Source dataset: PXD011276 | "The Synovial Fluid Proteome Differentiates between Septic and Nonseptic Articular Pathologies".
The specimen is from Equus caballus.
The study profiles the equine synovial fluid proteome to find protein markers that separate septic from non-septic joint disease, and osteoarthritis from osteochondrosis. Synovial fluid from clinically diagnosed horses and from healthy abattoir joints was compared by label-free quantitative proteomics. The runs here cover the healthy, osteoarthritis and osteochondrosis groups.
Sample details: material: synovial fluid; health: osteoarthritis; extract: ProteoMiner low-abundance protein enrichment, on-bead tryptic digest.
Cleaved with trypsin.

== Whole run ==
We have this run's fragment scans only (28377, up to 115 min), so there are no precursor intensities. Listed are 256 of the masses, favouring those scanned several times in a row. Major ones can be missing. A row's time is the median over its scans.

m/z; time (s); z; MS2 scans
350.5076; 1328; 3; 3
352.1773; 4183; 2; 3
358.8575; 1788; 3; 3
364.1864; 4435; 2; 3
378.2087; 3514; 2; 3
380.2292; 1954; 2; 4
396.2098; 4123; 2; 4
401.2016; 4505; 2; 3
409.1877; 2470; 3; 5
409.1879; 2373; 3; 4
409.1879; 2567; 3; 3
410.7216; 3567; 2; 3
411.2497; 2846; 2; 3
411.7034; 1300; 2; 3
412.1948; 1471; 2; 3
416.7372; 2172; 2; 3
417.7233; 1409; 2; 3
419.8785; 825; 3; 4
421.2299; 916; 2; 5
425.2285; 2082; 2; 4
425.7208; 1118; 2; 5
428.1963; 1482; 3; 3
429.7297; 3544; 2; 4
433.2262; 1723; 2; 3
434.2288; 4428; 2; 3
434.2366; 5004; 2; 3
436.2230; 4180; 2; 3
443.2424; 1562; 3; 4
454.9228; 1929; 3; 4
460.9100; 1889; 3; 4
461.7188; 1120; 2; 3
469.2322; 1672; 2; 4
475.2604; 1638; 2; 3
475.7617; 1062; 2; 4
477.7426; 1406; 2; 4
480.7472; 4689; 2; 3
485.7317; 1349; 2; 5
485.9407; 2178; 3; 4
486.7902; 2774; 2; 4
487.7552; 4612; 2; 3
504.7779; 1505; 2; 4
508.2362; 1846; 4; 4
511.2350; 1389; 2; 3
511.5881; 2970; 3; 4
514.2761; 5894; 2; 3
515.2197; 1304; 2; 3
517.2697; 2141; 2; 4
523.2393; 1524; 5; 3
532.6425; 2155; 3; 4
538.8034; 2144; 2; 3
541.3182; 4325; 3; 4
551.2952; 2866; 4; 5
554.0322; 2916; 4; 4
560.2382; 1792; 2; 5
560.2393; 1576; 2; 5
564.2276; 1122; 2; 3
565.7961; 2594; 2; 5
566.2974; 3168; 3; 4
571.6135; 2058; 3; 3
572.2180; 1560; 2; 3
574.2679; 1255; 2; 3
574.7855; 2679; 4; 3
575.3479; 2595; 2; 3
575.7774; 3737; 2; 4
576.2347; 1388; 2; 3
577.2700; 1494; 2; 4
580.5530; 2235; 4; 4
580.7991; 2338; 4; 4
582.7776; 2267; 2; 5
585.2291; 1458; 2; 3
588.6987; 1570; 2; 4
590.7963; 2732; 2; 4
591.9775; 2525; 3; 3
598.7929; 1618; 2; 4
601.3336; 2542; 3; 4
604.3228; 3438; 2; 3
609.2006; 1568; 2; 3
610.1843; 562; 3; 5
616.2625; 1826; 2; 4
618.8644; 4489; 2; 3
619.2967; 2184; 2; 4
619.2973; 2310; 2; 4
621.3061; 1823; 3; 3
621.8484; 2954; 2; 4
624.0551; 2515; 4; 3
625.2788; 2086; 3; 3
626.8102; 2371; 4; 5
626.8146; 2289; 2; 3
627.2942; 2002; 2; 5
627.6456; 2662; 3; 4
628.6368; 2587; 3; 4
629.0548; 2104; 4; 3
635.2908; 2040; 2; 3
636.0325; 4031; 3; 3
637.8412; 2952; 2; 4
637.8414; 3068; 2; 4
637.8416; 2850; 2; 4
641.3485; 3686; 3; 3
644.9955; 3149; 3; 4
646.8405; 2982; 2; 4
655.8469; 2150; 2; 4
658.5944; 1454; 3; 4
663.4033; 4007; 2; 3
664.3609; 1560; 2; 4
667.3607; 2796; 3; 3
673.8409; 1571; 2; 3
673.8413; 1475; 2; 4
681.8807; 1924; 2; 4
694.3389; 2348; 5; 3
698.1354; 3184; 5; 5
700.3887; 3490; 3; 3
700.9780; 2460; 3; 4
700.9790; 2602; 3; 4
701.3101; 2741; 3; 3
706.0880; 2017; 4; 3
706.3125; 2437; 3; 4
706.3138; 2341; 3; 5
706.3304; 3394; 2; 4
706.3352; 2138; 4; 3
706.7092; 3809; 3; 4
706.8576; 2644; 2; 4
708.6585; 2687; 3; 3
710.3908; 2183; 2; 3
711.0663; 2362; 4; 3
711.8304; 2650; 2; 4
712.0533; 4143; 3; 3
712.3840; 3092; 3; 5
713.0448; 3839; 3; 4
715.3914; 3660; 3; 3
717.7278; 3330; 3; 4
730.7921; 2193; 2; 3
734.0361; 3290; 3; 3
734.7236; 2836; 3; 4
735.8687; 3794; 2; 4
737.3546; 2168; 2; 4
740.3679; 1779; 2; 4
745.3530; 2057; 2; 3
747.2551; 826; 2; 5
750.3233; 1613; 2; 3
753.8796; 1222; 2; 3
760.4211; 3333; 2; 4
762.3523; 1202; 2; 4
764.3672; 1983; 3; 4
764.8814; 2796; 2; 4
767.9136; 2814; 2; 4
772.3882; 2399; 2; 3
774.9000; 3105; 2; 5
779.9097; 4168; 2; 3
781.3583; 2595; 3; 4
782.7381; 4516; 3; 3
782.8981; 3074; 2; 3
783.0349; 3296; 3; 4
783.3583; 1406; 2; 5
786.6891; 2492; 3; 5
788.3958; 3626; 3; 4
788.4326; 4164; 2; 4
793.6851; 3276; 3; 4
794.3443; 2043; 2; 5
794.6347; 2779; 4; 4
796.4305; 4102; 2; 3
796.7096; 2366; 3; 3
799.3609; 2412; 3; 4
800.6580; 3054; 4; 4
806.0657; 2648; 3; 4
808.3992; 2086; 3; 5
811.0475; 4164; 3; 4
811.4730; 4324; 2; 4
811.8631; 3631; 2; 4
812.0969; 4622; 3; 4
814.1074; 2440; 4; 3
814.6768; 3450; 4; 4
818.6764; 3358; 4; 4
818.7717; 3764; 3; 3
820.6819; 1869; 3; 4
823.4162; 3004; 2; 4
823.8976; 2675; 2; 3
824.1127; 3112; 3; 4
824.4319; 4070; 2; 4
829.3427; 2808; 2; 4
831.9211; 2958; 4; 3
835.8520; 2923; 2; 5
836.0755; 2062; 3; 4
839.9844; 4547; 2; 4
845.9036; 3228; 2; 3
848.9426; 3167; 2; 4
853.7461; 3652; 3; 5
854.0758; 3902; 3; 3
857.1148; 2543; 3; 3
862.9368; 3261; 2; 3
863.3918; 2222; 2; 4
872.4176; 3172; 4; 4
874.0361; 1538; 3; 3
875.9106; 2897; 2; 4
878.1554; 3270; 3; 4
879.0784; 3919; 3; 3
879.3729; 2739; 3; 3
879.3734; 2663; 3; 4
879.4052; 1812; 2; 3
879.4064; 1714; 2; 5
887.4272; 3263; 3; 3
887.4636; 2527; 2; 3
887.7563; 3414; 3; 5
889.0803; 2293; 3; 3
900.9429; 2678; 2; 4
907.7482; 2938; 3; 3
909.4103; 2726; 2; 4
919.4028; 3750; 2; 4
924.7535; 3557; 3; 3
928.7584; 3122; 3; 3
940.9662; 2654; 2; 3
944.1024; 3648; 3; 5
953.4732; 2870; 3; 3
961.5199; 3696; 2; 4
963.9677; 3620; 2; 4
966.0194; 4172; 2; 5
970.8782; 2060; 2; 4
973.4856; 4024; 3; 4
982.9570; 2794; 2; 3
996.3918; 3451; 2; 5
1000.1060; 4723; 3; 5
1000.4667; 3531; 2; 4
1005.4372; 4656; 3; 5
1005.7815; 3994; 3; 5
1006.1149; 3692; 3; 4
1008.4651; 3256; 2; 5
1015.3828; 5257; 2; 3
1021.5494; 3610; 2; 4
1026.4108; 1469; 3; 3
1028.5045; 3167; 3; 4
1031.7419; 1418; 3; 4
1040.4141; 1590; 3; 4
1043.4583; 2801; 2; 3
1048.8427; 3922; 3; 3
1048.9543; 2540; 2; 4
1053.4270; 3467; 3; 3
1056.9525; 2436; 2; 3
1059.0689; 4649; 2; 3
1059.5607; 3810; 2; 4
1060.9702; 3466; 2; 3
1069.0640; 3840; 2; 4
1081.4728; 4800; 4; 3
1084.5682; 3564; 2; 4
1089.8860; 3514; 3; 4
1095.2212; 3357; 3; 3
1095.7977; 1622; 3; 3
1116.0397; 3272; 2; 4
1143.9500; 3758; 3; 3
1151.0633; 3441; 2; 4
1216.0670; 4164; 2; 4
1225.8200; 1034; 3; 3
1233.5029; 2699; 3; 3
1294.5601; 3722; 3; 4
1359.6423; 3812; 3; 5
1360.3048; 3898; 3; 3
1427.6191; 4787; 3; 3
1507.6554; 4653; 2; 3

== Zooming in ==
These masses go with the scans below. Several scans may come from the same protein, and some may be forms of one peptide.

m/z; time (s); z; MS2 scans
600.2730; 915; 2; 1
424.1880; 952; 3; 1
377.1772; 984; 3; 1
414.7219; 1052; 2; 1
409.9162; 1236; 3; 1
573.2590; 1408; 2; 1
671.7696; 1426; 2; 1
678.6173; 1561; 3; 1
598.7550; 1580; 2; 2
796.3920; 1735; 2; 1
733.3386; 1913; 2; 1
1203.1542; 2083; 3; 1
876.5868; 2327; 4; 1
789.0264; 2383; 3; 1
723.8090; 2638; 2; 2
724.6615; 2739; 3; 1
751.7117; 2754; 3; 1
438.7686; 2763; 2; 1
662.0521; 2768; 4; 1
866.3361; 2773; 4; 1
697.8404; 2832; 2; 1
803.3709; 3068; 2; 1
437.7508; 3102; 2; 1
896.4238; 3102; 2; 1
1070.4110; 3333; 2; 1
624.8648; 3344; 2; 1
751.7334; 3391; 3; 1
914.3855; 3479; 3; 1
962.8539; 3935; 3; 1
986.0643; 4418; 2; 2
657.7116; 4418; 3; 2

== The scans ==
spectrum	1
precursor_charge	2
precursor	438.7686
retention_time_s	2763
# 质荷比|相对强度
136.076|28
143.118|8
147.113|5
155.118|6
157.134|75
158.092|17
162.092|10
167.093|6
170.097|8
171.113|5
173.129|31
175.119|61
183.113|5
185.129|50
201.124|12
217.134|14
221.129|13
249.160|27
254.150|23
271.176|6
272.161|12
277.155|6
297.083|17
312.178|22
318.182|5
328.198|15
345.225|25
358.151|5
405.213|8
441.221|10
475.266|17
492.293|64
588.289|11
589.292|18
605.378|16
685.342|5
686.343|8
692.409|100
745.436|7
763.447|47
Likeliest peptide: LASLFGIR [confident, 99%]
Source protein: Coagulation factor V (F5, F7DZ01)
Ion assignments:
143.118 → internal GI-CO
157.134 → a2
158.092 → y1-NH3
171.113 → internal GI
173.129 → internal SL-CO
175.119 → y1
183.113 → internal SL-H2O
185.129 → b2
201.124 → internal SL
254.150 → b3-H2O
271.176 → y2-NH3
272.161 → b3
318.182 → internal LFG
328.198 → y3-NH3
345.225 → y3
405.213 → internal SLFG
475.266 → y4-NH3
492.293 → y4
605.378 → y5
692.409 → y6
745.436 → y7-H2O
763.447 → y7

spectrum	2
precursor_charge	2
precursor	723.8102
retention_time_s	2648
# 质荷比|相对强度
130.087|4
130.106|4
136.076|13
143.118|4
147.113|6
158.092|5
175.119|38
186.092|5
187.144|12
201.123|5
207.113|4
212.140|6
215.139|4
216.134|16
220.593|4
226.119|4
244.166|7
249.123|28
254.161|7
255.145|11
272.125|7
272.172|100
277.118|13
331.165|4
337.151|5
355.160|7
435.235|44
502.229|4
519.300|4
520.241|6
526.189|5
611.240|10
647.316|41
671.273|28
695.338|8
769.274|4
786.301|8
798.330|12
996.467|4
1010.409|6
Likeliest peptide: FEDGVLDPDYPR and an aluminium ion in place of three protons (+23.958 Da), position not fixed by the fragments [fairly confident, 90%]
Source protein: Vitronectin (VTN, F6V881)
Ion assignments:
136.076 → imm(Y)
158.092 → y1-NH3
175.119 → y1
249.123 → a2
254.161 → y2-H2O
255.145 → y2-NH3
272.125 → internal DGV
272.172 → y2
277.118 → b2
435.235 → y3
647.316 → y5
769.274 → y6-NH3
786.301 → y6

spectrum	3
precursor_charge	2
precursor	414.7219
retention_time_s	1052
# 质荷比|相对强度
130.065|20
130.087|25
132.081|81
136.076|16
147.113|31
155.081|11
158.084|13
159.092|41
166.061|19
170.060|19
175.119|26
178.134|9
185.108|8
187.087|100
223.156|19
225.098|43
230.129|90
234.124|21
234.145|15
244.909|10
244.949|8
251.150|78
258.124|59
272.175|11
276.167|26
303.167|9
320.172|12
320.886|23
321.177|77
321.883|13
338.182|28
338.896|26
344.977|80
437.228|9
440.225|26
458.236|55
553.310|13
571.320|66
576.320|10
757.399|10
Likeliest peptide: AWLHSSK [confident, 99%]
Source protein: Apolipoprotein C-IV (APOC4, A0A9L0SV57)
Ion assignments:
130.087 → y1-NH3
147.113 → y1
159.092 → imm(W)
223.156 → internal LH-CO
225.098 → internal HS
230.129 → a2
234.145 → y2
251.150 → internal LH
258.124 → b2
303.167 → y3-H2O
320.172 → internal LHS-H2O
321.177 → y3
338.182 → internal LHS
437.228 → internal WLH
440.225 → y4-H2O
458.236 → y4
553.310 → y5-H2O
571.320 → y5
757.399 → y6

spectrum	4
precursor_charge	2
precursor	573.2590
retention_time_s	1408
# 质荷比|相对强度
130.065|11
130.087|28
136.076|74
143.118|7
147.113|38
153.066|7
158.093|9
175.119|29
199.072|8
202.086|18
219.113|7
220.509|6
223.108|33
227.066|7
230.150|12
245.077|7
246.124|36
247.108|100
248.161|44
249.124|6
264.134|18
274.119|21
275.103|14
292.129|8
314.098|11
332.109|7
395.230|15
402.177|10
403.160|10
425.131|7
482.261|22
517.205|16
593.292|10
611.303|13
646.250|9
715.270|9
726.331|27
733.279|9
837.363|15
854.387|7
Likeliest peptide: QYQDESFTK [confident, 99%]
Source protein: Coagulation factor V (F5, F7DZ01)
Ion assignments:
130.087 → y1-NH3
136.076 → imm(Y)
147.113 → y1
227.066 → internal DE-H2O
230.150 → y2-H2O
245.077 → internal DE
248.161 → y2
249.124 → internal FT
264.134 → a2
274.119 → b2-H2O
275.103 → b2-NH3
292.129 → b2
314.098 → internal DES-H2O
332.109 → internal DES
395.230 → y3
402.177 → b3-H2O
403.160 → b3-NH3
482.261 → y4
517.205 → b4-H2O
593.292 → y5-H2O
611.303 → y5
646.250 → b5-H2O
726.331 → y6
733.279 → b6-H2O
837.363 → y7-NH3
854.387 → y7

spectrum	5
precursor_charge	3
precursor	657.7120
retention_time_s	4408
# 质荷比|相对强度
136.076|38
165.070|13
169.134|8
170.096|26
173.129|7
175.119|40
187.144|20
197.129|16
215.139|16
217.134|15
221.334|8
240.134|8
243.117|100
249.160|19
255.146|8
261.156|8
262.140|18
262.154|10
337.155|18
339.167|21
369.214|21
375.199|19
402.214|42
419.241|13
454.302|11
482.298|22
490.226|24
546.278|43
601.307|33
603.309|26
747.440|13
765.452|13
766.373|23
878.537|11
Likeliest peptide: LPTGLPVSLLTLYLDNNK [confident, 98%]
Source protein: Lumican (LUM, A0A9L0T021)
Ion assignments:
136.076 → imm(Y)
261.156 → y2
369.214 → b4
375.199 → y3
454.302 → a5
482.298 → b5
490.226 → y4
603.309 → y5
747.440 → b8-H2O
765.452 → b8
766.373 → y6
878.537 → b9

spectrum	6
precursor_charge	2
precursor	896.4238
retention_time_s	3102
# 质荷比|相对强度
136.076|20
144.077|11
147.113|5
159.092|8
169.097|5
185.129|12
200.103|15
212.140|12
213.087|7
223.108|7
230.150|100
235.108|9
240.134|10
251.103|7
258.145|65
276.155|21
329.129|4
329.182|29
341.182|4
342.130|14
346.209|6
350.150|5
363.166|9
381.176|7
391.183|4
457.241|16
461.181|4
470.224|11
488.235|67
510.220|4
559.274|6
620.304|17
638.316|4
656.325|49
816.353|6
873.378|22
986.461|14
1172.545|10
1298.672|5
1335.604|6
Likeliest peptide: (cam)-SIAQYWLGC(cam)PAPDEK [leaning, 75%]
Source protein: Vitronectin (VTN, F6V881), if the peptide is right
Ion assignments:
136.076 → imm(Y)
147.113 → y1
159.092 → imm(W)
169.097 → internal PA
185.129 → internal IA
200.103 → internal AQ
213.087 → internal PD
230.150 → a2
240.134 → b2-H2O
258.145 → b2
276.155 → y2
329.129 → internal C(cam)PA
329.182 → b3
342.130 → internal PDE
350.150 → internal YW
363.166 → internal AQY
381.176 → internal PAPD
391.183 → y3
457.241 → b4
470.224 → y4-H2O
488.235 → y4
510.220 → internal PAPDE
559.274 → y5
620.304 → b5
638.316 → y6-H2O
656.325 → y6
816.353 → y7
873.378 → y8
986.461 → y9
1172.545 → y10
1335.604 → y11

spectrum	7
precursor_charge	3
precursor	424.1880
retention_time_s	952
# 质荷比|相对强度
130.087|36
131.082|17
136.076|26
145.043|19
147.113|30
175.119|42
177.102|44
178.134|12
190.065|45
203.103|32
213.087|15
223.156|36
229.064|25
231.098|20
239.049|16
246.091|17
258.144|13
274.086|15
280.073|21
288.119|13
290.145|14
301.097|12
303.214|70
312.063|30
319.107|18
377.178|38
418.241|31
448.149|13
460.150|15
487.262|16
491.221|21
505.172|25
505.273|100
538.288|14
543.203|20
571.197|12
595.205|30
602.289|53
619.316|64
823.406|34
Likeliest peptide: (cam)-C(cam)TEGFNSDRK [leaning, 75%]
Source protein: Vitronectin (VTN, F6V881), if the peptide is right
Ion assignments:
130.087 → y1-NH3
147.113 → y1
190.065 → a1
203.103 → internal TE-CO
213.087 → internal TE-H2O
231.098 → internal TE
288.119 → internal TEG
301.097 → b2-H2O
303.214 → y2
319.107 → b2
418.241 → y3
448.149 → b3
487.262 → y4-H2O
505.172 → b4
505.273 → y4
602.289 → y5-NH3
619.316 → y5
823.406 → y7

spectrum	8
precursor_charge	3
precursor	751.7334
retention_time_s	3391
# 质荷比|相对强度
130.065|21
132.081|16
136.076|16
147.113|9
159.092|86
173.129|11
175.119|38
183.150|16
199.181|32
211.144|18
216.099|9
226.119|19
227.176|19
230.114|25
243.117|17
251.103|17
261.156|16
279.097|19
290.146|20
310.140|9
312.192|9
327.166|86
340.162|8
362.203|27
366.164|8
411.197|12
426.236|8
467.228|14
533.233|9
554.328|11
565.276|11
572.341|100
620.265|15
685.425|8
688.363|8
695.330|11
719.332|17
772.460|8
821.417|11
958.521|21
Likeliest peptide: LLNSPQNALGTWGESIPLTNK [fairly confident, 90%]
Source protein: Coagulation factor V (F5, F7DZ01)
Ion assignments:
147.113 → y1
159.092 → imm(W)
183.150 → internal IP-CO
199.181 → a2
211.144 → internal IP
216.099 → internal TN
226.119 → internal PQ
227.176 → b2
261.156 → y2
312.192 → internal PLT
340.162 → internal PQN
362.203 → y3
411.197 → internal PQNA
426.236 → internal PLTN
554.328 → y5-H2O
572.341 → y5
685.425 → y6
772.460 → y7
821.417 → b8-NH3
958.521 → y9

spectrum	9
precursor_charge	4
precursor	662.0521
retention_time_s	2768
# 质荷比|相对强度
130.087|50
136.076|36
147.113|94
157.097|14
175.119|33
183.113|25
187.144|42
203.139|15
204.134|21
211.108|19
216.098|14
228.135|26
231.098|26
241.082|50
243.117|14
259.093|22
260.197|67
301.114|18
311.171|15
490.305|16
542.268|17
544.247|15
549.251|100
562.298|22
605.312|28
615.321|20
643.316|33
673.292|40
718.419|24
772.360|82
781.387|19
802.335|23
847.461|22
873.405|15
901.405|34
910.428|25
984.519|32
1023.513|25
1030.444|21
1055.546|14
Likeliest peptide: VGDRNTEEEEGNEMAHEVEMVIK [leaning, 75%]
Ion assignments:
130.087 → y1-NH3
147.113 → y1
157.097 → b2
216.098 → internal NT
231.098 → internal TE
241.082 → internal EE-H2O
259.093 → internal EE
260.197 → y2
301.114 → internal EGN
490.305 → y4
542.268 → b5
615.321 → a6
643.316 → b6
718.419 → y6
772.360 → b7
847.461 → y7
873.405 → a8
901.405 → b8
984.519 → y8
1030.444 → b9

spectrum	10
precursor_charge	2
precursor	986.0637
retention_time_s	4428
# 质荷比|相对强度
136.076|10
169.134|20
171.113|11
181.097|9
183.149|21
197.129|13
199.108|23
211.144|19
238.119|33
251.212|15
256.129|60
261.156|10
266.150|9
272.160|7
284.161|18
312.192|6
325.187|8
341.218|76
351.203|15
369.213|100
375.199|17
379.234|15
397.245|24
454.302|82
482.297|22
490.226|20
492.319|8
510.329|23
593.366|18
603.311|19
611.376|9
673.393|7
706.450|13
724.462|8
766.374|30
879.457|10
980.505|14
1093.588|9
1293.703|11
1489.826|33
The same neutral mass as scan 5, in a different charge state and at about the same time. Recurring here: that scan's b4, b5, y2, y3, y4, y5 and y6.
Likeliest peptide: LPTGLPVSLLTLYLDNNK [confident, 99%]
Source protein: Lumican (LUM, A0A9L0T021)
Ion assignments:
136.076 → imm(Y)
169.134 → internal PV-CO
171.113 → internal GL
181.097 → internal PT-H2O
183.149 → a2
197.129 → internal PV
199.108 → internal PT
211.144 → b2
238.119 → internal PTG-H2O
256.129 → internal PTG
261.156 → y2
266.150 → internal PVS-H2O
272.160 → internal TGL
284.161 → internal PVS
312.192 → b3
341.218 → a4
351.203 → b4-H2O
369.213 → b4
375.199 → y3
397.245 → internal LPVS
454.302 → a5
482.297 → b5
490.226 → y4
510.329 → internal PVSLL
603.311 → y5
611.376 → internal PVSLLT
766.374 → y6
879.457 → y7
980.505 → y8
1093.588 → y9
1293.703 → y11
1489.826 → y13

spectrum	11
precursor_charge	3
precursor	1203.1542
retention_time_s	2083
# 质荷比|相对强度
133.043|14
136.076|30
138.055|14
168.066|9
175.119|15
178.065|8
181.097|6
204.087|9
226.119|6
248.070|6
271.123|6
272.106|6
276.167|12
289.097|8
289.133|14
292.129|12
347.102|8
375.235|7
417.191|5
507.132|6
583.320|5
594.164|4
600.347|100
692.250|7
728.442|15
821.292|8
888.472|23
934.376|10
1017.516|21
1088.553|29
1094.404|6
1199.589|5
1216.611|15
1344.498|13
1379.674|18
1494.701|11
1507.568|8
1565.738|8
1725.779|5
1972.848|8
Likeliest peptide: KC(cam)QC(cam)DELC(cam)SYYQSC(cam)C(cam)ADYQAEC(cam)KPQVTR [confident, 99%]
Source protein: Vitronectin (VTN, F6V881)
Ion assignments:
133.043 → imm(C(cam))
136.076 → imm(Y)
175.119 → y1
226.119 → internal PQ
248.070 → internal C(cam)S
271.123 → b2-H2O
272.106 → b2-NH3
276.167 → y2
289.097 → internal C(cam)Q
289.133 → b2
292.129 → internal YQ
347.102 → internal C(cam)AD
375.235 → y3
417.191 → b3
507.132 → internal C(cam)C(cam)AD
583.320 → y5-NH3
600.347 → y5
692.250 → b5
728.442 → y6
821.292 → b6
888.472 → y7
934.376 → b7
1017.516 → y8
1088.553 → y9
1094.404 → b8
1199.589 → y10-NH3
1216.611 → y10
1344.498 → b10
1379.674 → y11
1494.701 → y12
1507.568 → b11
1565.738 → y13
1725.779 → y14
1972.848 → y16

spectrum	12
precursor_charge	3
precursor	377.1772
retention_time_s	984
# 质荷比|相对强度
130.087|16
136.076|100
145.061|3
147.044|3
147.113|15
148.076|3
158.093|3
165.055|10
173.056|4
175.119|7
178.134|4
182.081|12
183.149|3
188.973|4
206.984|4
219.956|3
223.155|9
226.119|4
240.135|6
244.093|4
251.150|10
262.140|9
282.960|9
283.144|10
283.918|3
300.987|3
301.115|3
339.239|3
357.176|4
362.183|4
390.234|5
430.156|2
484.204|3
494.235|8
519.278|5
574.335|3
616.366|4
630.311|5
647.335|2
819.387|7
Likeliest peptide: FYGDQEKDK [confident, 99%]
Source protein: Calreticulin (A0A9L0RBQ7)
Ion assignments:
130.087 → y1-NH3
136.076 → imm(Y)
145.061 → internal GD-CO
147.113 → y1
173.056 → internal GD
244.093 → internal DQ
262.140 → y2
283.144 → a2
301.115 → internal GDQ
390.234 → y3
430.156 → internal GDQE
519.278 → y4
630.311 → y5-NH3
647.335 → y5
819.387 → y7

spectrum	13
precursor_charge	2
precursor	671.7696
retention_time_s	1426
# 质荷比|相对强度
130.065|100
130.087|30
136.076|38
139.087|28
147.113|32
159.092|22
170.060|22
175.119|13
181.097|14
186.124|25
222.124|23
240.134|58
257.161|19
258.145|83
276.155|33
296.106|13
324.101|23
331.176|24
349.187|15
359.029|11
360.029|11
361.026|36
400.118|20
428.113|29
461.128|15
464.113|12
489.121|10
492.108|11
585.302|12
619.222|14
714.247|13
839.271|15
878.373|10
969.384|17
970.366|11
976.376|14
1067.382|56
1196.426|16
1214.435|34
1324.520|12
Likeliest peptide: GKYC(cam)YELDEK plus a calcium ion in place of two protons (+37.947 Da), site not determined [fairly confident, 90%]
Source protein: Vitronectin (VTN, F6V881)
Ion assignments:
130.087 → y1-NH3
136.076 → imm(Y)
147.113 → y1
186.124 → b2
258.145 → y2-H2O
276.155 → y2
331.176 → b3-H2O
349.187 → b3
839.271 → b6
1067.382 → b8
1196.426 → b9

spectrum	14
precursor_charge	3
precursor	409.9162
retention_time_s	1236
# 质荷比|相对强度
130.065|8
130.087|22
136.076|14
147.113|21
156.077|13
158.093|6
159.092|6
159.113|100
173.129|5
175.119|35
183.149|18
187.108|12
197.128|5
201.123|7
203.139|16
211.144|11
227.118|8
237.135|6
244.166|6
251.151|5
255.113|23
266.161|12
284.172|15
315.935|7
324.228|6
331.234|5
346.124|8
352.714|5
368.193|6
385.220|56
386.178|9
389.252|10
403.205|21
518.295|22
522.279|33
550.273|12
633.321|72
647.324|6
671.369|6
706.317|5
Likeliest peptide: RLDHPLLVHK [fairly confident, 90%]
Source protein: Coagulation factor V (F5, F7DZ01)
Ion assignments:
130.087 → y1-NH3
147.113 → y1
266.161 → y2-H2O
284.172 → y2
324.228 → internal PLL
368.193 → b3-NH3
385.220 → b3
522.279 → b4

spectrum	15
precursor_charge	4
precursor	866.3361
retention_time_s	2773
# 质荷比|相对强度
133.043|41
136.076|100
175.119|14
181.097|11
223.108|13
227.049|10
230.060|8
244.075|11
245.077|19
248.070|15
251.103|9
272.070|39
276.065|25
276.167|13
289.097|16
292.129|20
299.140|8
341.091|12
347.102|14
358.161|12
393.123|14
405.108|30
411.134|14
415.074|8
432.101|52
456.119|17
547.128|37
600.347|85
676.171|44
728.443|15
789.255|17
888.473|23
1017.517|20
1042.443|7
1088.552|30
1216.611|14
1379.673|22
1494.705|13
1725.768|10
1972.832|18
Compared with scan 11, the neutral mass is about 145.13 Da lighter. The peaks in common include scan 11's y7, y8, y9, y10, y11, y12, y14 and y16. Shifted by that mass: scan 11's b3 to 272.070 (b2 here), b5 to 547.128 (b4 here), b6 to 676.171 (b5 here), b7 to 789.255 (b6 here).
Likeliest peptide: C(cam)Q(-nh3)C(cam)DELC(cam)SYYQSC(cam)C(cam)ADYQAEC(cam)KPQVTR [leaning, 75%]
Source protein: Vitronectin (VTN, F6V881), if the peptide is right
Ion assignments:
133.043 → a1
136.076 → imm(Y)
175.119 → y1
223.108 → internal SY-CO
230.060 → internal C(cam)S-H2O
244.075 → a2
245.077 → internal DE
248.070 → internal C(cam)S
251.103 → internal SY
272.070 → b2
276.065 → internal C(cam)D
276.167 → y2
292.129 → internal YQ
347.102 → internal C(cam)AD
358.161 → internal DEL
393.123 → internal C(cam)SY-H2O
405.108 → internal C(cam)DE
411.134 → internal C(cam)SY
415.074 → b3-NH3
432.101 → b3
547.128 → b4
600.347 → y5
676.171 → b5
728.443 → y6
789.255 → b6
888.473 → y7
1017.517 → y8
1042.443 → y17-NH3^2
1088.552 → y9
1216.611 → y10
1379.673 → y11
1494.705 → y12
1725.768 → y14
1972.832 → y16

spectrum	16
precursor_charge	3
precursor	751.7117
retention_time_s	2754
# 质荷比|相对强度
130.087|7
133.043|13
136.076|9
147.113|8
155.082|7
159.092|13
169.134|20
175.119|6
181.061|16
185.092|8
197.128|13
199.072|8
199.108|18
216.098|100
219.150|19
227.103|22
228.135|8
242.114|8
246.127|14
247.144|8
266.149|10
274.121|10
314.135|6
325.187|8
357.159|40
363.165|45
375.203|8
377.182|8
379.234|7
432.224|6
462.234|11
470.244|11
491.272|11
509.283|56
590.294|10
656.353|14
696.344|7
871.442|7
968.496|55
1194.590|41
Likeliest peptide: SQFVQPVC(cam)LPEPGSAFPAGHK [confident, 99%]
Source protein: Serine protease HGFAC (HGFAC, A0A3Q2HCG1)
Ion assignments:
130.087 → y1-NH3
133.043 → imm(C(cam))
147.113 → y1
155.082 → internal PG
169.134 → internal PV-CO
197.128 → internal PV
199.072 → b2-NH3
199.108 → internal PE-CO
216.098 → b2
219.150 → internal FV-CO
227.103 → internal PE
228.135 → internal VQ
242.114 → internal PGS
246.127 → internal C(cam)L-CO
247.144 → internal FV
274.121 → internal C(cam)L
325.187 → internal VQP
357.159 → internal PVC(cam)
363.165 → b3
375.203 → internal QFV
462.234 → b4
470.244 → internal PVC(cam)L
509.283 → y5
590.294 → b5
656.353 → y6
696.344 → internal PVC(cam)LPE
871.442 → y9
968.496 → y10
1194.590 → y12

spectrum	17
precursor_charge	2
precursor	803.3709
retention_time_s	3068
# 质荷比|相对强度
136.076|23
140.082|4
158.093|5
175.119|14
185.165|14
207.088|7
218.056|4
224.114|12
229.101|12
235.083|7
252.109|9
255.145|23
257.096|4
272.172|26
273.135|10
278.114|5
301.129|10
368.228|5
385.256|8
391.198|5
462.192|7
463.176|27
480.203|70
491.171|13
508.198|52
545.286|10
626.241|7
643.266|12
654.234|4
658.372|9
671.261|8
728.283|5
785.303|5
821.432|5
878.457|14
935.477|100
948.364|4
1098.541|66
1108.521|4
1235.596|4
Likeliest peptide: C(pyrocam)INHYGGYLC(cam)LPR [leaning, 75%]
Source protein: EGF-containing fibulin-like extracellular matrix protein 2 (EFEMP2, A0A5F5PL54), if the peptide is right
Ion assignments:
136.076 → imm(Y)
158.093 → y1-NH3
175.119 → y1
224.114 → internal NH-CO
229.101 → a2
252.109 → internal NH
255.145 → y2-NH3
257.096 → b2
272.172 → y2
273.135 → internal HY-CO
278.114 → internal YGG
301.129 → internal HY
368.228 → y3-NH3
385.256 → y3
391.198 → internal GGYL
480.203 → a4
491.171 → b4-NH3
508.198 → b4
545.286 → y4
643.266 → a5
654.234 → b5-NH3
658.372 → y5
671.261 → b5
728.283 → b6
785.303 → b7
821.432 → y6
878.457 → y7
935.477 → y8
948.364 → b8
1098.541 → y9
1235.596 → y10

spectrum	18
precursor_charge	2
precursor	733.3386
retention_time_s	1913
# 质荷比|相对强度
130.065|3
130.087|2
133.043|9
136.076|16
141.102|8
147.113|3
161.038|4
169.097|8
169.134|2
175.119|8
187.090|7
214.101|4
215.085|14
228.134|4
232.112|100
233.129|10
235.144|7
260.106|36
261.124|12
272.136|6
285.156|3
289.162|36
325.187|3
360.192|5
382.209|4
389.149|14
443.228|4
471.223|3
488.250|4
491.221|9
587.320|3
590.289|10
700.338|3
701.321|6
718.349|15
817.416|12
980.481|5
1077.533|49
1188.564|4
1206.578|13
Likeliest peptide: C(cam)VEPYVQVSDNR [confident, 99%]
Source protein: EGF-containing fibulin-like extracellular matrix protein 2 (EFEMP2, A0A5F5PL54)
Ion assignments:
133.043 → a1
136.076 → imm(Y)
175.119 → y1
228.134 → internal VQ
232.112 → a2
233.129 → internal PY-CO
260.106 → b2
261.124 → internal PY
272.136 → y2-NH3
289.162 → y2
360.192 → internal PYV
389.149 → b3
488.250 → internal PYVQ
491.221 → y4
587.320 → internal PYVQV
590.289 → y5
700.338 → y6-H2O
701.321 → y6-NH3
718.349 → y6
817.416 → y7
980.481 → y8
1077.533 → y9
1188.564 → y10-H2O
1206.578 → y10

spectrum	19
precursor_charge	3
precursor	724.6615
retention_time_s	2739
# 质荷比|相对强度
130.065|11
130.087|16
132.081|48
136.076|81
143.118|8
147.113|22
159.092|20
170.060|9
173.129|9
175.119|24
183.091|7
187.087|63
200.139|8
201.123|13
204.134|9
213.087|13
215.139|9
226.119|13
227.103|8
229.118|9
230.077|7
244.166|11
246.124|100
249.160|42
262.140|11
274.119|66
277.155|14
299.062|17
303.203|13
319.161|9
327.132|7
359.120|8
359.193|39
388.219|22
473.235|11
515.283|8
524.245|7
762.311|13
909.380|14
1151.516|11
Likeliest peptide: SWYIEDNINKFC(cam)ENPDK [confident, 99%]
Source protein: Coagulation factor V (F5, F7DZ01)
Ion assignments:
130.087 → y1-NH3
136.076 → imm(Y)
147.113 → y1
159.092 → imm(W)
213.087 → internal PD
230.077 → internal DN
246.124 → a2
249.160 → internal YI-CO
262.140 → y2
274.119 → b2
277.155 → internal YI
327.132 → internal NPD
359.120 → internal EDN
359.193 → y3
473.235 → y4
762.311 → y6
909.380 → y7
1151.516 → y9

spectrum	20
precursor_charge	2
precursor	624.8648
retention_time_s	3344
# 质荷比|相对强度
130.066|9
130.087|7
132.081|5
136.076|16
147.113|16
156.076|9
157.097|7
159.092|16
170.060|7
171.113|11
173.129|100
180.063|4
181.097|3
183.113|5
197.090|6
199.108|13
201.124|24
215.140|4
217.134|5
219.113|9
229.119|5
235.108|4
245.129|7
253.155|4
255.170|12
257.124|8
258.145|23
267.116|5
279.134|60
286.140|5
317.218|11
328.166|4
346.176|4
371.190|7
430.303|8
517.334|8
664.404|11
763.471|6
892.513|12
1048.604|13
Likeliest peptide: SIGVEVFSLGIK [confident, 99%]
Source protein: Collagen alpha-1(XII) chain (COL12A1, A0A3Q2HPX3)
Ion assignments:
130.087 → y1-NH3
147.113 → y1
157.097 → internal GV
171.113 → internal IG
173.129 → a2
183.113 → b2-H2O
201.124 → b2
229.119 → internal VE
235.108 → internal FS
258.145 → b3
286.140 → internal GVE
317.218 → y3
430.303 → y4
517.334 → y5
664.404 → y6
763.471 → y7
892.513 → y8
1048.604 → y10

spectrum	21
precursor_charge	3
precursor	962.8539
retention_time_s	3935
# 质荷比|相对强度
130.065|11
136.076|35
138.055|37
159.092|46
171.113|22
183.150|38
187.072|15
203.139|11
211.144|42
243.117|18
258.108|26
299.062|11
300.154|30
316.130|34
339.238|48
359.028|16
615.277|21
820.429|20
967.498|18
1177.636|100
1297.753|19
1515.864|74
Likeliest peptide: IGEWELIQESSVPLKPLFGPGYTGIR [fairly confident, 90%]
Source protein: Ubiquitin carboxyl-terminal hydrolase (USP5, A0A9L0TL35)
Ion assignments:
136.076 → imm(Y)
159.092 → imm(W)
171.113 → b2
183.150 → internal PL-CO
187.072 → internal GE
211.144 → internal PL
258.108 → internal QE
300.154 → b3
316.130 → internal EW
339.238 → internal PLK
615.277 → b5
820.429 → y8
967.498 → y9
1177.636 → y11
1515.864 → y14

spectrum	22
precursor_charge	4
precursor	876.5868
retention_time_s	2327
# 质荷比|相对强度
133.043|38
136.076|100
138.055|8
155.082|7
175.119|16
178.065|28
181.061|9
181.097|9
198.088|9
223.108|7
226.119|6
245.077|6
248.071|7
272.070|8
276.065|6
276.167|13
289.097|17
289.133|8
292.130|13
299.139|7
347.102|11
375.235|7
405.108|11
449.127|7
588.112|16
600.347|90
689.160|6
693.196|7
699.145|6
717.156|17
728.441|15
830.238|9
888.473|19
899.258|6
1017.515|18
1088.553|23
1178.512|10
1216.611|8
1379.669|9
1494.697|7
Against scan 11, this peptide measures about 104.12 Da lighter. Recurring here: scan 11's y5, y6, y7, y8, y9, y10, y11 and y12. Shifted by that mass: scan 11's b6 to 717.156 (b5 here), b7 to 830.238 (b6 here).
Likeliest peptide: C(cam)QC(cam)DELC(cam)SYYQSC(cam)C(cam)ADYQAEC(cam)KPQVTR with an aluminium ion in place of three protons (+23.958 Da); the site is not settled [fairly confident, 90%]
Source protein: Vitronectin (VTN, F6V881)
Ion assignments:
133.043 → a1
136.076 → imm(Y)
175.119 → y1
226.119 → internal PQ
248.071 → internal C(cam)S
272.070 → b2-NH3
276.167 → y2
289.097 → b2
289.133 → internal C(cam)K
292.130 → internal YQ
347.102 → internal C(cam)AD
375.235 → y3
449.127 → b3
588.112 → b4
600.347 → y5
689.160 → a5
699.145 → b5-H2O
717.156 → b5
728.441 → y6
830.238 → b6
888.473 → y7
1017.515 → y8
1088.553 → y9
1216.611 → y10
1379.669 → y11
1494.697 → y12

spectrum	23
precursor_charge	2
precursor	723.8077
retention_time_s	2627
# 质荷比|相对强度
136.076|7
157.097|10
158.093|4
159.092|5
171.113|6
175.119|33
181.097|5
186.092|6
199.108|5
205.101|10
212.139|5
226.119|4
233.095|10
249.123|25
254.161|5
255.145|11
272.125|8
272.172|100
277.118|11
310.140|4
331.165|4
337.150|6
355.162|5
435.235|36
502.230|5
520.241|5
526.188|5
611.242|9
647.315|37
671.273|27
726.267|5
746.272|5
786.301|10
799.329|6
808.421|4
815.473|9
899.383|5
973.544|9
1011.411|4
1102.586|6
The same precursor as scan 2 and at about the same time. Shared peaks include that scan's b2, y1, y2, y3, y5 and y6.
Likeliest peptide: FEDGVLDPDYPR plus an aluminium ion in place of three protons (+23.958 Da), site not determined [fairly confident, 90%]
Source protein: Vitronectin (VTN, F6V881)
Ion assignments:
136.076 → imm(Y)
157.097 → internal GV
158.093 → y1-NH3
175.119 → y1
249.123 → a2
254.161 → y2-H2O
255.145 → y2-NH3
272.125 → internal DGV
272.172 → y2
277.118 → b2
435.235 → y3
647.315 → y5
786.301 → y6
899.383 → y7

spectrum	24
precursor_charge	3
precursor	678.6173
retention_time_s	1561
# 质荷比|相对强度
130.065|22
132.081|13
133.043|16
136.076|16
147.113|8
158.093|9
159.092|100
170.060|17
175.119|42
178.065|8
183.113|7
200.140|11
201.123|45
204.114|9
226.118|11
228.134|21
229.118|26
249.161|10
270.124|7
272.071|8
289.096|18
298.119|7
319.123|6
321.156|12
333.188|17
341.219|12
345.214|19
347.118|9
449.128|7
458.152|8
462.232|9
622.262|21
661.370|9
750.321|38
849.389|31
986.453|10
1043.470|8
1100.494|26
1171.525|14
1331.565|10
Likeliest peptide: VEWC(cam)QC(cam)AGGHVQC(cam)EGTR [confident, 99%]
Source protein: Serine protease HGFAC (HGFAC, A0A3Q2HCG1)
Ion assignments:
133.043 → imm(C(cam))
158.093 → y1-NH3
159.092 → imm(W)
175.119 → y1
200.140 → internal VQ-CO
201.123 → a2
228.134 → internal VQ
229.118 → b2
289.096 → internal C(cam)Q
319.123 → internal WC(cam)-CO
333.188 → y3
347.118 → internal WC(cam)
449.128 → internal C(cam)QC(cam)
462.232 → y4
622.262 → y5
750.321 → y6
849.389 → y7
986.453 → y8
1043.470 → y9
1100.494 → y10
1171.525 → y11
1331.565 → y12

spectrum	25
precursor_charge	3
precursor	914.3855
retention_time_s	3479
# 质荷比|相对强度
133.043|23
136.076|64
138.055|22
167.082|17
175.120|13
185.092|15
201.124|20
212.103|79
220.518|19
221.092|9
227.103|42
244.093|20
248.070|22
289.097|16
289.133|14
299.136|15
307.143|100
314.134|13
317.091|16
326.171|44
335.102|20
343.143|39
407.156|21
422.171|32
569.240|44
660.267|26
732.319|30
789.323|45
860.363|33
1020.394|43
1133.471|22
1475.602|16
Likeliest peptide: C(cam)SSPEVYGADISPNMLC(cam)AGYFDC(cam)K [fairly confident, 90%]
Source protein: Serine protease HGFAC (HGFAC, A0A3Q2HCG1)
Ion assignments:
133.043 → a1
136.076 → imm(Y)
167.082 → internal SP-H2O
185.092 → internal SP
201.124 → internal IS
212.103 → internal PN
221.092 → internal YG
227.103 → internal PE
244.093 → internal GAD
248.070 → b2
289.097 → internal C(cam)AG
289.133 → y2-H2O
299.136 → internal SPN
307.143 → y2
314.134 → internal SPE
317.091 → b3-H2O
326.171 → internal PEV
335.102 → b3
343.143 → internal PNM
407.156 → internal YGAD
422.171 → y3
569.240 → y4
660.267 → b6
789.323 → y6
860.363 → y7
1020.394 → y8
1133.471 → y9
1475.602 → y12

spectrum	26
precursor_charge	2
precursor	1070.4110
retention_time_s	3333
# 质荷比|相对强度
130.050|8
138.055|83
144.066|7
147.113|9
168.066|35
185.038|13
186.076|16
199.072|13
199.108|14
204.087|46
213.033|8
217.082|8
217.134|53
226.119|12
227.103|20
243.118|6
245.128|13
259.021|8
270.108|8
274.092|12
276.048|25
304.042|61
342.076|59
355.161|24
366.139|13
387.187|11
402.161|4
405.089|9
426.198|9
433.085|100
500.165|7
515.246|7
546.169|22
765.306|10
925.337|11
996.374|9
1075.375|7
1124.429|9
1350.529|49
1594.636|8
Likeliest peptide: C(pyrocam)C(cam)ELPFPEQAC(cam)C(cam)AEEEK [fairly confident, 90%]
Source protein: Extracellular matrix protein 1 (ECM1, F6QYS3)
Ion assignments:
147.113 → y1
276.048 → a2
304.042 → b2
355.161 → internal PEQ
387.187 → y3-H2O
405.089 → a3
426.198 → internal PEQA
433.085 → b3
546.169 → b4
765.306 → y6
925.337 → y7
996.374 → y8
1124.429 → y9
1350.529 → y11
1594.636 → y13

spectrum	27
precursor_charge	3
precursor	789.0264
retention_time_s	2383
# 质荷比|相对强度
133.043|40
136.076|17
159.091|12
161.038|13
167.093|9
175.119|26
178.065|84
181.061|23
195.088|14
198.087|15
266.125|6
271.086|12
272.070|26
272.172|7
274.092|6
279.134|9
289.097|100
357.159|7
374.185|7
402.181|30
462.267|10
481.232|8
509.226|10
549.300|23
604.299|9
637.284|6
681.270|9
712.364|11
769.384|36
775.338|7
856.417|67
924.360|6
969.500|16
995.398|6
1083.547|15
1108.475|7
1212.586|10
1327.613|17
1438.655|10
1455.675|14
Likeliest peptide: C(cam)QIAGWGHQDENLSGYSSSLR [confident, 99%]
Source protein: Serine protease HGFAC (HGFAC, A0A3Q2HCG1)
Ion assignments:
133.043 → a1
136.076 → imm(Y)
159.091 → imm(W)
167.093 → internal GH-CO
175.119 → y1
195.088 → internal GH
266.125 → internal HQ
271.086 → b2-H2O
272.070 → b2-NH3
289.097 → b2
374.185 → a3
402.181 → b3
462.267 → y4
509.226 → internal WGHQ
549.300 → y5
712.364 → y6
769.384 → y7
856.417 → y8
969.500 → y9
1083.547 → y10
1212.586 → y11
1327.613 → y12
1438.655 → y13-NH3
1455.675 → y13

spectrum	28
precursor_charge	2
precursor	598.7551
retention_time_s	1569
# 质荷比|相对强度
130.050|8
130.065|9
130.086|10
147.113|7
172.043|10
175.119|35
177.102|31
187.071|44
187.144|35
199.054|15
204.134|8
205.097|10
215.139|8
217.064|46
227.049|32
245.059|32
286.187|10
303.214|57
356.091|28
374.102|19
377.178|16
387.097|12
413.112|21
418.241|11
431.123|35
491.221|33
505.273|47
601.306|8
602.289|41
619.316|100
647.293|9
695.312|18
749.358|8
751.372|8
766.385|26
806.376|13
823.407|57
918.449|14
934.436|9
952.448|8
Likeliest peptide: C(pyrocam)TEGFNSDRK [leaning, 75%]
Source protein: Vitronectin (VTN, F6V881), if the peptide is right
Ion assignments:
130.086 → y1-NH3
147.113 → y1
177.102 → internal GF-CO
187.071 → internal EG
205.097 → internal GF
217.064 → a2
227.049 → b2-H2O
245.059 → b2
286.187 → y2-NH3
303.214 → y2
356.091 → b3-H2O
374.102 → b3
413.112 → b4-H2O
418.241 → y3
431.123 → b4
505.273 → y4
601.306 → y5-H2O
602.289 → y5-NH3
619.316 → y5
749.358 → y6-NH3
766.385 → y6
806.376 → y7-NH3
823.407 → y7
934.436 → y8-H2O
952.448 → y8

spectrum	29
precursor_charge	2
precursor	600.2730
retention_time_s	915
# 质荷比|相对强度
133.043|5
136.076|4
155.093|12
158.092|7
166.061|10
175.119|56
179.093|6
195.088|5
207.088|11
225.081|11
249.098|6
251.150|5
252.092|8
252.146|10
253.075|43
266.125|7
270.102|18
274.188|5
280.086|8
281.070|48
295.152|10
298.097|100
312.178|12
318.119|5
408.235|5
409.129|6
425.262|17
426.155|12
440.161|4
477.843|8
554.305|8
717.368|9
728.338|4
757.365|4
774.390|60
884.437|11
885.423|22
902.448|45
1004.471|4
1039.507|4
Likeliest peptide: C(cam)HQGYELHR [confident, 99%]
Source protein: EGF-containing fibulin-like extracellular matrix protein 2 (EFEMP2, A0A5F5PL54)
Ion assignments:
133.043 → a1
136.076 → imm(Y)
158.092 → y1-NH3
175.119 → y1
251.150 → internal LH
266.125 → internal HQ
270.102 → a2
280.086 → b2-H2O
295.152 → y2-NH3
298.097 → b2
312.178 → y2
408.235 → y3-NH3
409.129 → b3-NH3
425.262 → y3
426.155 → b3
554.305 → y4
717.368 → y5
757.365 → y6-NH3
774.390 → y6
884.437 → y7-H2O
885.423 → y7-NH3
902.448 → y7
1039.507 → y8

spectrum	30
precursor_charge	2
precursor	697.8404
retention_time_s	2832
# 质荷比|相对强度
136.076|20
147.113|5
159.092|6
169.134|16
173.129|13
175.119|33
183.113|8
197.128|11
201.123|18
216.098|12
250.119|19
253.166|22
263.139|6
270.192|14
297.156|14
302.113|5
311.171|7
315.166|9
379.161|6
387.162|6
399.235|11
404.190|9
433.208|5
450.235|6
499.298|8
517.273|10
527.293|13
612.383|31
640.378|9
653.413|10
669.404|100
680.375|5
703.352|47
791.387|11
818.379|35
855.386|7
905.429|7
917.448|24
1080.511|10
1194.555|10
Likeliest peptide: VTNYVDWINDR [confident, 99%]
Source protein: Serine protease HGFAC (HGFAC, A0A3Q2HCG1)
Ion assignments:
136.076 → imm(Y)
159.092 → imm(W)
173.129 → a2
175.119 → y1
183.113 → b2-H2O
201.123 → b2
216.098 → internal TN
263.139 → internal YV
297.156 → b3-H2O
302.113 → internal DW
315.166 → b3
379.161 → internal TNY
387.162 → y3-NH3
404.190 → y3
517.273 → y4
703.352 → y5
818.379 → y6
917.448 → y7
1080.511 → y8
1194.555 → y9

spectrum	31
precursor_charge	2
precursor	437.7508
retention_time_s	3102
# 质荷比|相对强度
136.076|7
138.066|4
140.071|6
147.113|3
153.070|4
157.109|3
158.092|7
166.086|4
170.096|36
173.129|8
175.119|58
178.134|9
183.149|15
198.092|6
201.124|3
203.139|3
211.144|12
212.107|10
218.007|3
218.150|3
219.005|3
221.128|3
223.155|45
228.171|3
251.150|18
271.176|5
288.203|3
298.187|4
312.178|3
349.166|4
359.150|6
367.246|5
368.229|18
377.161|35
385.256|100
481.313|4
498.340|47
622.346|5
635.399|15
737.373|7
Likeliest peptide: RM(ox)VSPLR [doubtful, 35%]
Source protein: CREB regulated transcription coactivator 2 (CRTC2, F6VNN8), if the peptide is right
Ion assignments:
157.109 → y1-H2O
158.092 → y1-NH3
175.119 → y1
271.176 → y2-NH3
288.203 → y2
367.246 → y3-H2O
368.229 → y3-NH3
385.256 → y3

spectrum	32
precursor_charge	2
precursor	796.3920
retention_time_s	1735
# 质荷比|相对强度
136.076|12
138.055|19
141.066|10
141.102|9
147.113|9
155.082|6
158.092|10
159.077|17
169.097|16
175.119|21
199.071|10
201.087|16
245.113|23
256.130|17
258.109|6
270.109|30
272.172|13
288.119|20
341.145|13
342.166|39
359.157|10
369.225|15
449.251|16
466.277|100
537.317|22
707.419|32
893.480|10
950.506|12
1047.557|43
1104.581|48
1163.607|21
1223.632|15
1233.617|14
Likeliest peptide: ASEAEGPGGEGLAPPPR [confident, 99%]
Source protein: Serine protease HGFAC (HGFAC, A0A3Q2HCG1)
Ion assignments:
141.066 → b2-H2O
141.102 → internal AP-CO
155.082 → internal GP
158.092 → y1-NH3
159.077 → b2
169.097 → internal AP
175.119 → y1
201.087 → internal EA
258.109 → internal AEG
270.109 → b3-H2O
272.172 → y2
288.119 → b3
341.145 → b4-H2O
359.157 → b4
369.225 → y3
449.251 → y4-NH3
466.277 → y4
537.317 → y5
707.419 → y7
893.480 → y9
950.506 → y10
1047.557 → y11
1104.581 → y12
1233.617 → y13

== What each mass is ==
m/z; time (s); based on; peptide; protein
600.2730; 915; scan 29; C(cam)HQGYELHR; EFEMP2
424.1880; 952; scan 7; (cam)-C(cam)TEGFNSDRK (uncertain); VTN, if the peptide is right
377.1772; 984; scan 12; FYGDQEKDK; Calreticulin (A0A9L0RBQ7)
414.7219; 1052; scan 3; AWLHSSK; APOC4
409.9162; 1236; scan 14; RLDHPLLVHK; Coagulation factor V (F7DZ01)
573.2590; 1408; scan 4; QYQDESFTK; Coagulation factor V (F7DZ01)
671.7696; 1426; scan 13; GKYC(cam)YELDEK plus a calcium ion in place of two protons (+37.947 Da), site not determined; VTN
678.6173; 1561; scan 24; VEWC(cam)QC(cam)AGGHVQC(cam)EGTR; HGFAC
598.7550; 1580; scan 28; C(pyrocam)TEGFNSDRK (uncertain); VTN, if the peptide is right
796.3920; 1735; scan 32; ASEAEGPGGEGLAPPPR; HGFAC
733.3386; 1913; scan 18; C(cam)VEPYVQVSDNR; EFEMP2
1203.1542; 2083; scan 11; KC(cam)QC(cam)DELC(cam)SYYQSC(cam)C(cam)ADYQAEC(cam)KPQVTR; VTN
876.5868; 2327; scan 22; C(cam)QC(cam)DELC(cam)SYYQSC(cam)C(cam)ADYQAEC(cam)KPQVTR + an aluminium ion in place of three protons (+23.958 Da) (site open); VTN
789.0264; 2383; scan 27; C(cam)QIAGWGHQDENLSGYSSSLR; HGFAC
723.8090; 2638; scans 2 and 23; FEDGVLDPDYPR and an aluminium ion in place of three protons (+23.958 Da), position not fixed by the fragments; VTN
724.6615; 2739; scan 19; SWYIEDNINKFC(cam)ENPDK; Coagulation factor V (F7DZ01)
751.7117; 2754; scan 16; SQFVQPVC(cam)LPEPGSAFPAGHK; HGFAC
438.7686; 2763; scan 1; LASLFGIR; Coagulation factor V (F7DZ01)
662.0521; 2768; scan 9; VGDRNTEEEEGNEMAHEVEMVIK (uncertain); -
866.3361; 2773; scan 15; C(cam)Q(-nh3)C(cam)DELC(cam)SYYQSC(cam)C(cam)ADYQAEC(cam)KPQVTR (uncertain); VTN, if the peptide is right
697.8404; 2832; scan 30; VTNYVDWINDR; HGFAC
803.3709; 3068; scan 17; C(pyrocam)INHYGGYLC(cam)LPR (uncertain); EFEMP2, if the peptide is right
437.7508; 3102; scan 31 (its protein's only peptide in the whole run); RM(ox)VSPLR (only a guess); CRTC2, if the peptide is right (rests on one peptide)
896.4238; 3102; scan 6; (cam)-SIAQYWLGC(cam)PAPDEK (uncertain); VTN, if the peptide is right
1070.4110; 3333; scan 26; C(pyrocam)C(cam)ELPFPEQAC(cam)C(cam)AEEEK; ECM1
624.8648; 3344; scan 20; SIGVEVFSLGIK; COL12A1
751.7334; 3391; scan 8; LLNSPQNALGTWGESIPLTNK; Coagulation factor V (F7DZ01)
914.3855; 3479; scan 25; C(cam)SSPEVYGADISPNMLC(cam)AGYFDC(cam)K; HGFAC
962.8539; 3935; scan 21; IGEWELIQESSVPLKPLFGPGYTGIR; USP5
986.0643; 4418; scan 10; LPTGLPVSLLTLYLDNNK; LUM
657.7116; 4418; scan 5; LPTGLPVSLLTLYLDNNK; LUM

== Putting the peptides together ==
- Scans 1, 4, 8, 14 and 19: 5 peptides of Coagulation factor V (F5, F7DZ01). These scans cover residues 398-406, 555-571, 730-737, 955-975 and 1045-1054 of its 2266 residues.
- Scans 2, 11, 13, 22 and 23: 4 peptides of Vitronectin (VTN, F6V881). These scans cover residues 37-64, 181-190 and 234-245 of its 485 residues. Scans 6, 7, 15 and 28 may belong here too.
- Scans 16, 24, 25, 27, 30 and 32: 6 peptides of Serine protease HGFAC (HGFAC, A0A3Q2HCG1). These scans cover residues 135-151, 288-304, 588-629, 641-664 and 708-718 of its 729 residues.
- Scans 18 and 29: 2 peptides of EGF-containing fibulin-like extracellular matrix protein 2 (EFEMP2, A0A5F5PL54). These scans cover residues 302-310 and 389-400 of its 517 residues. Scan 17 may belong here too.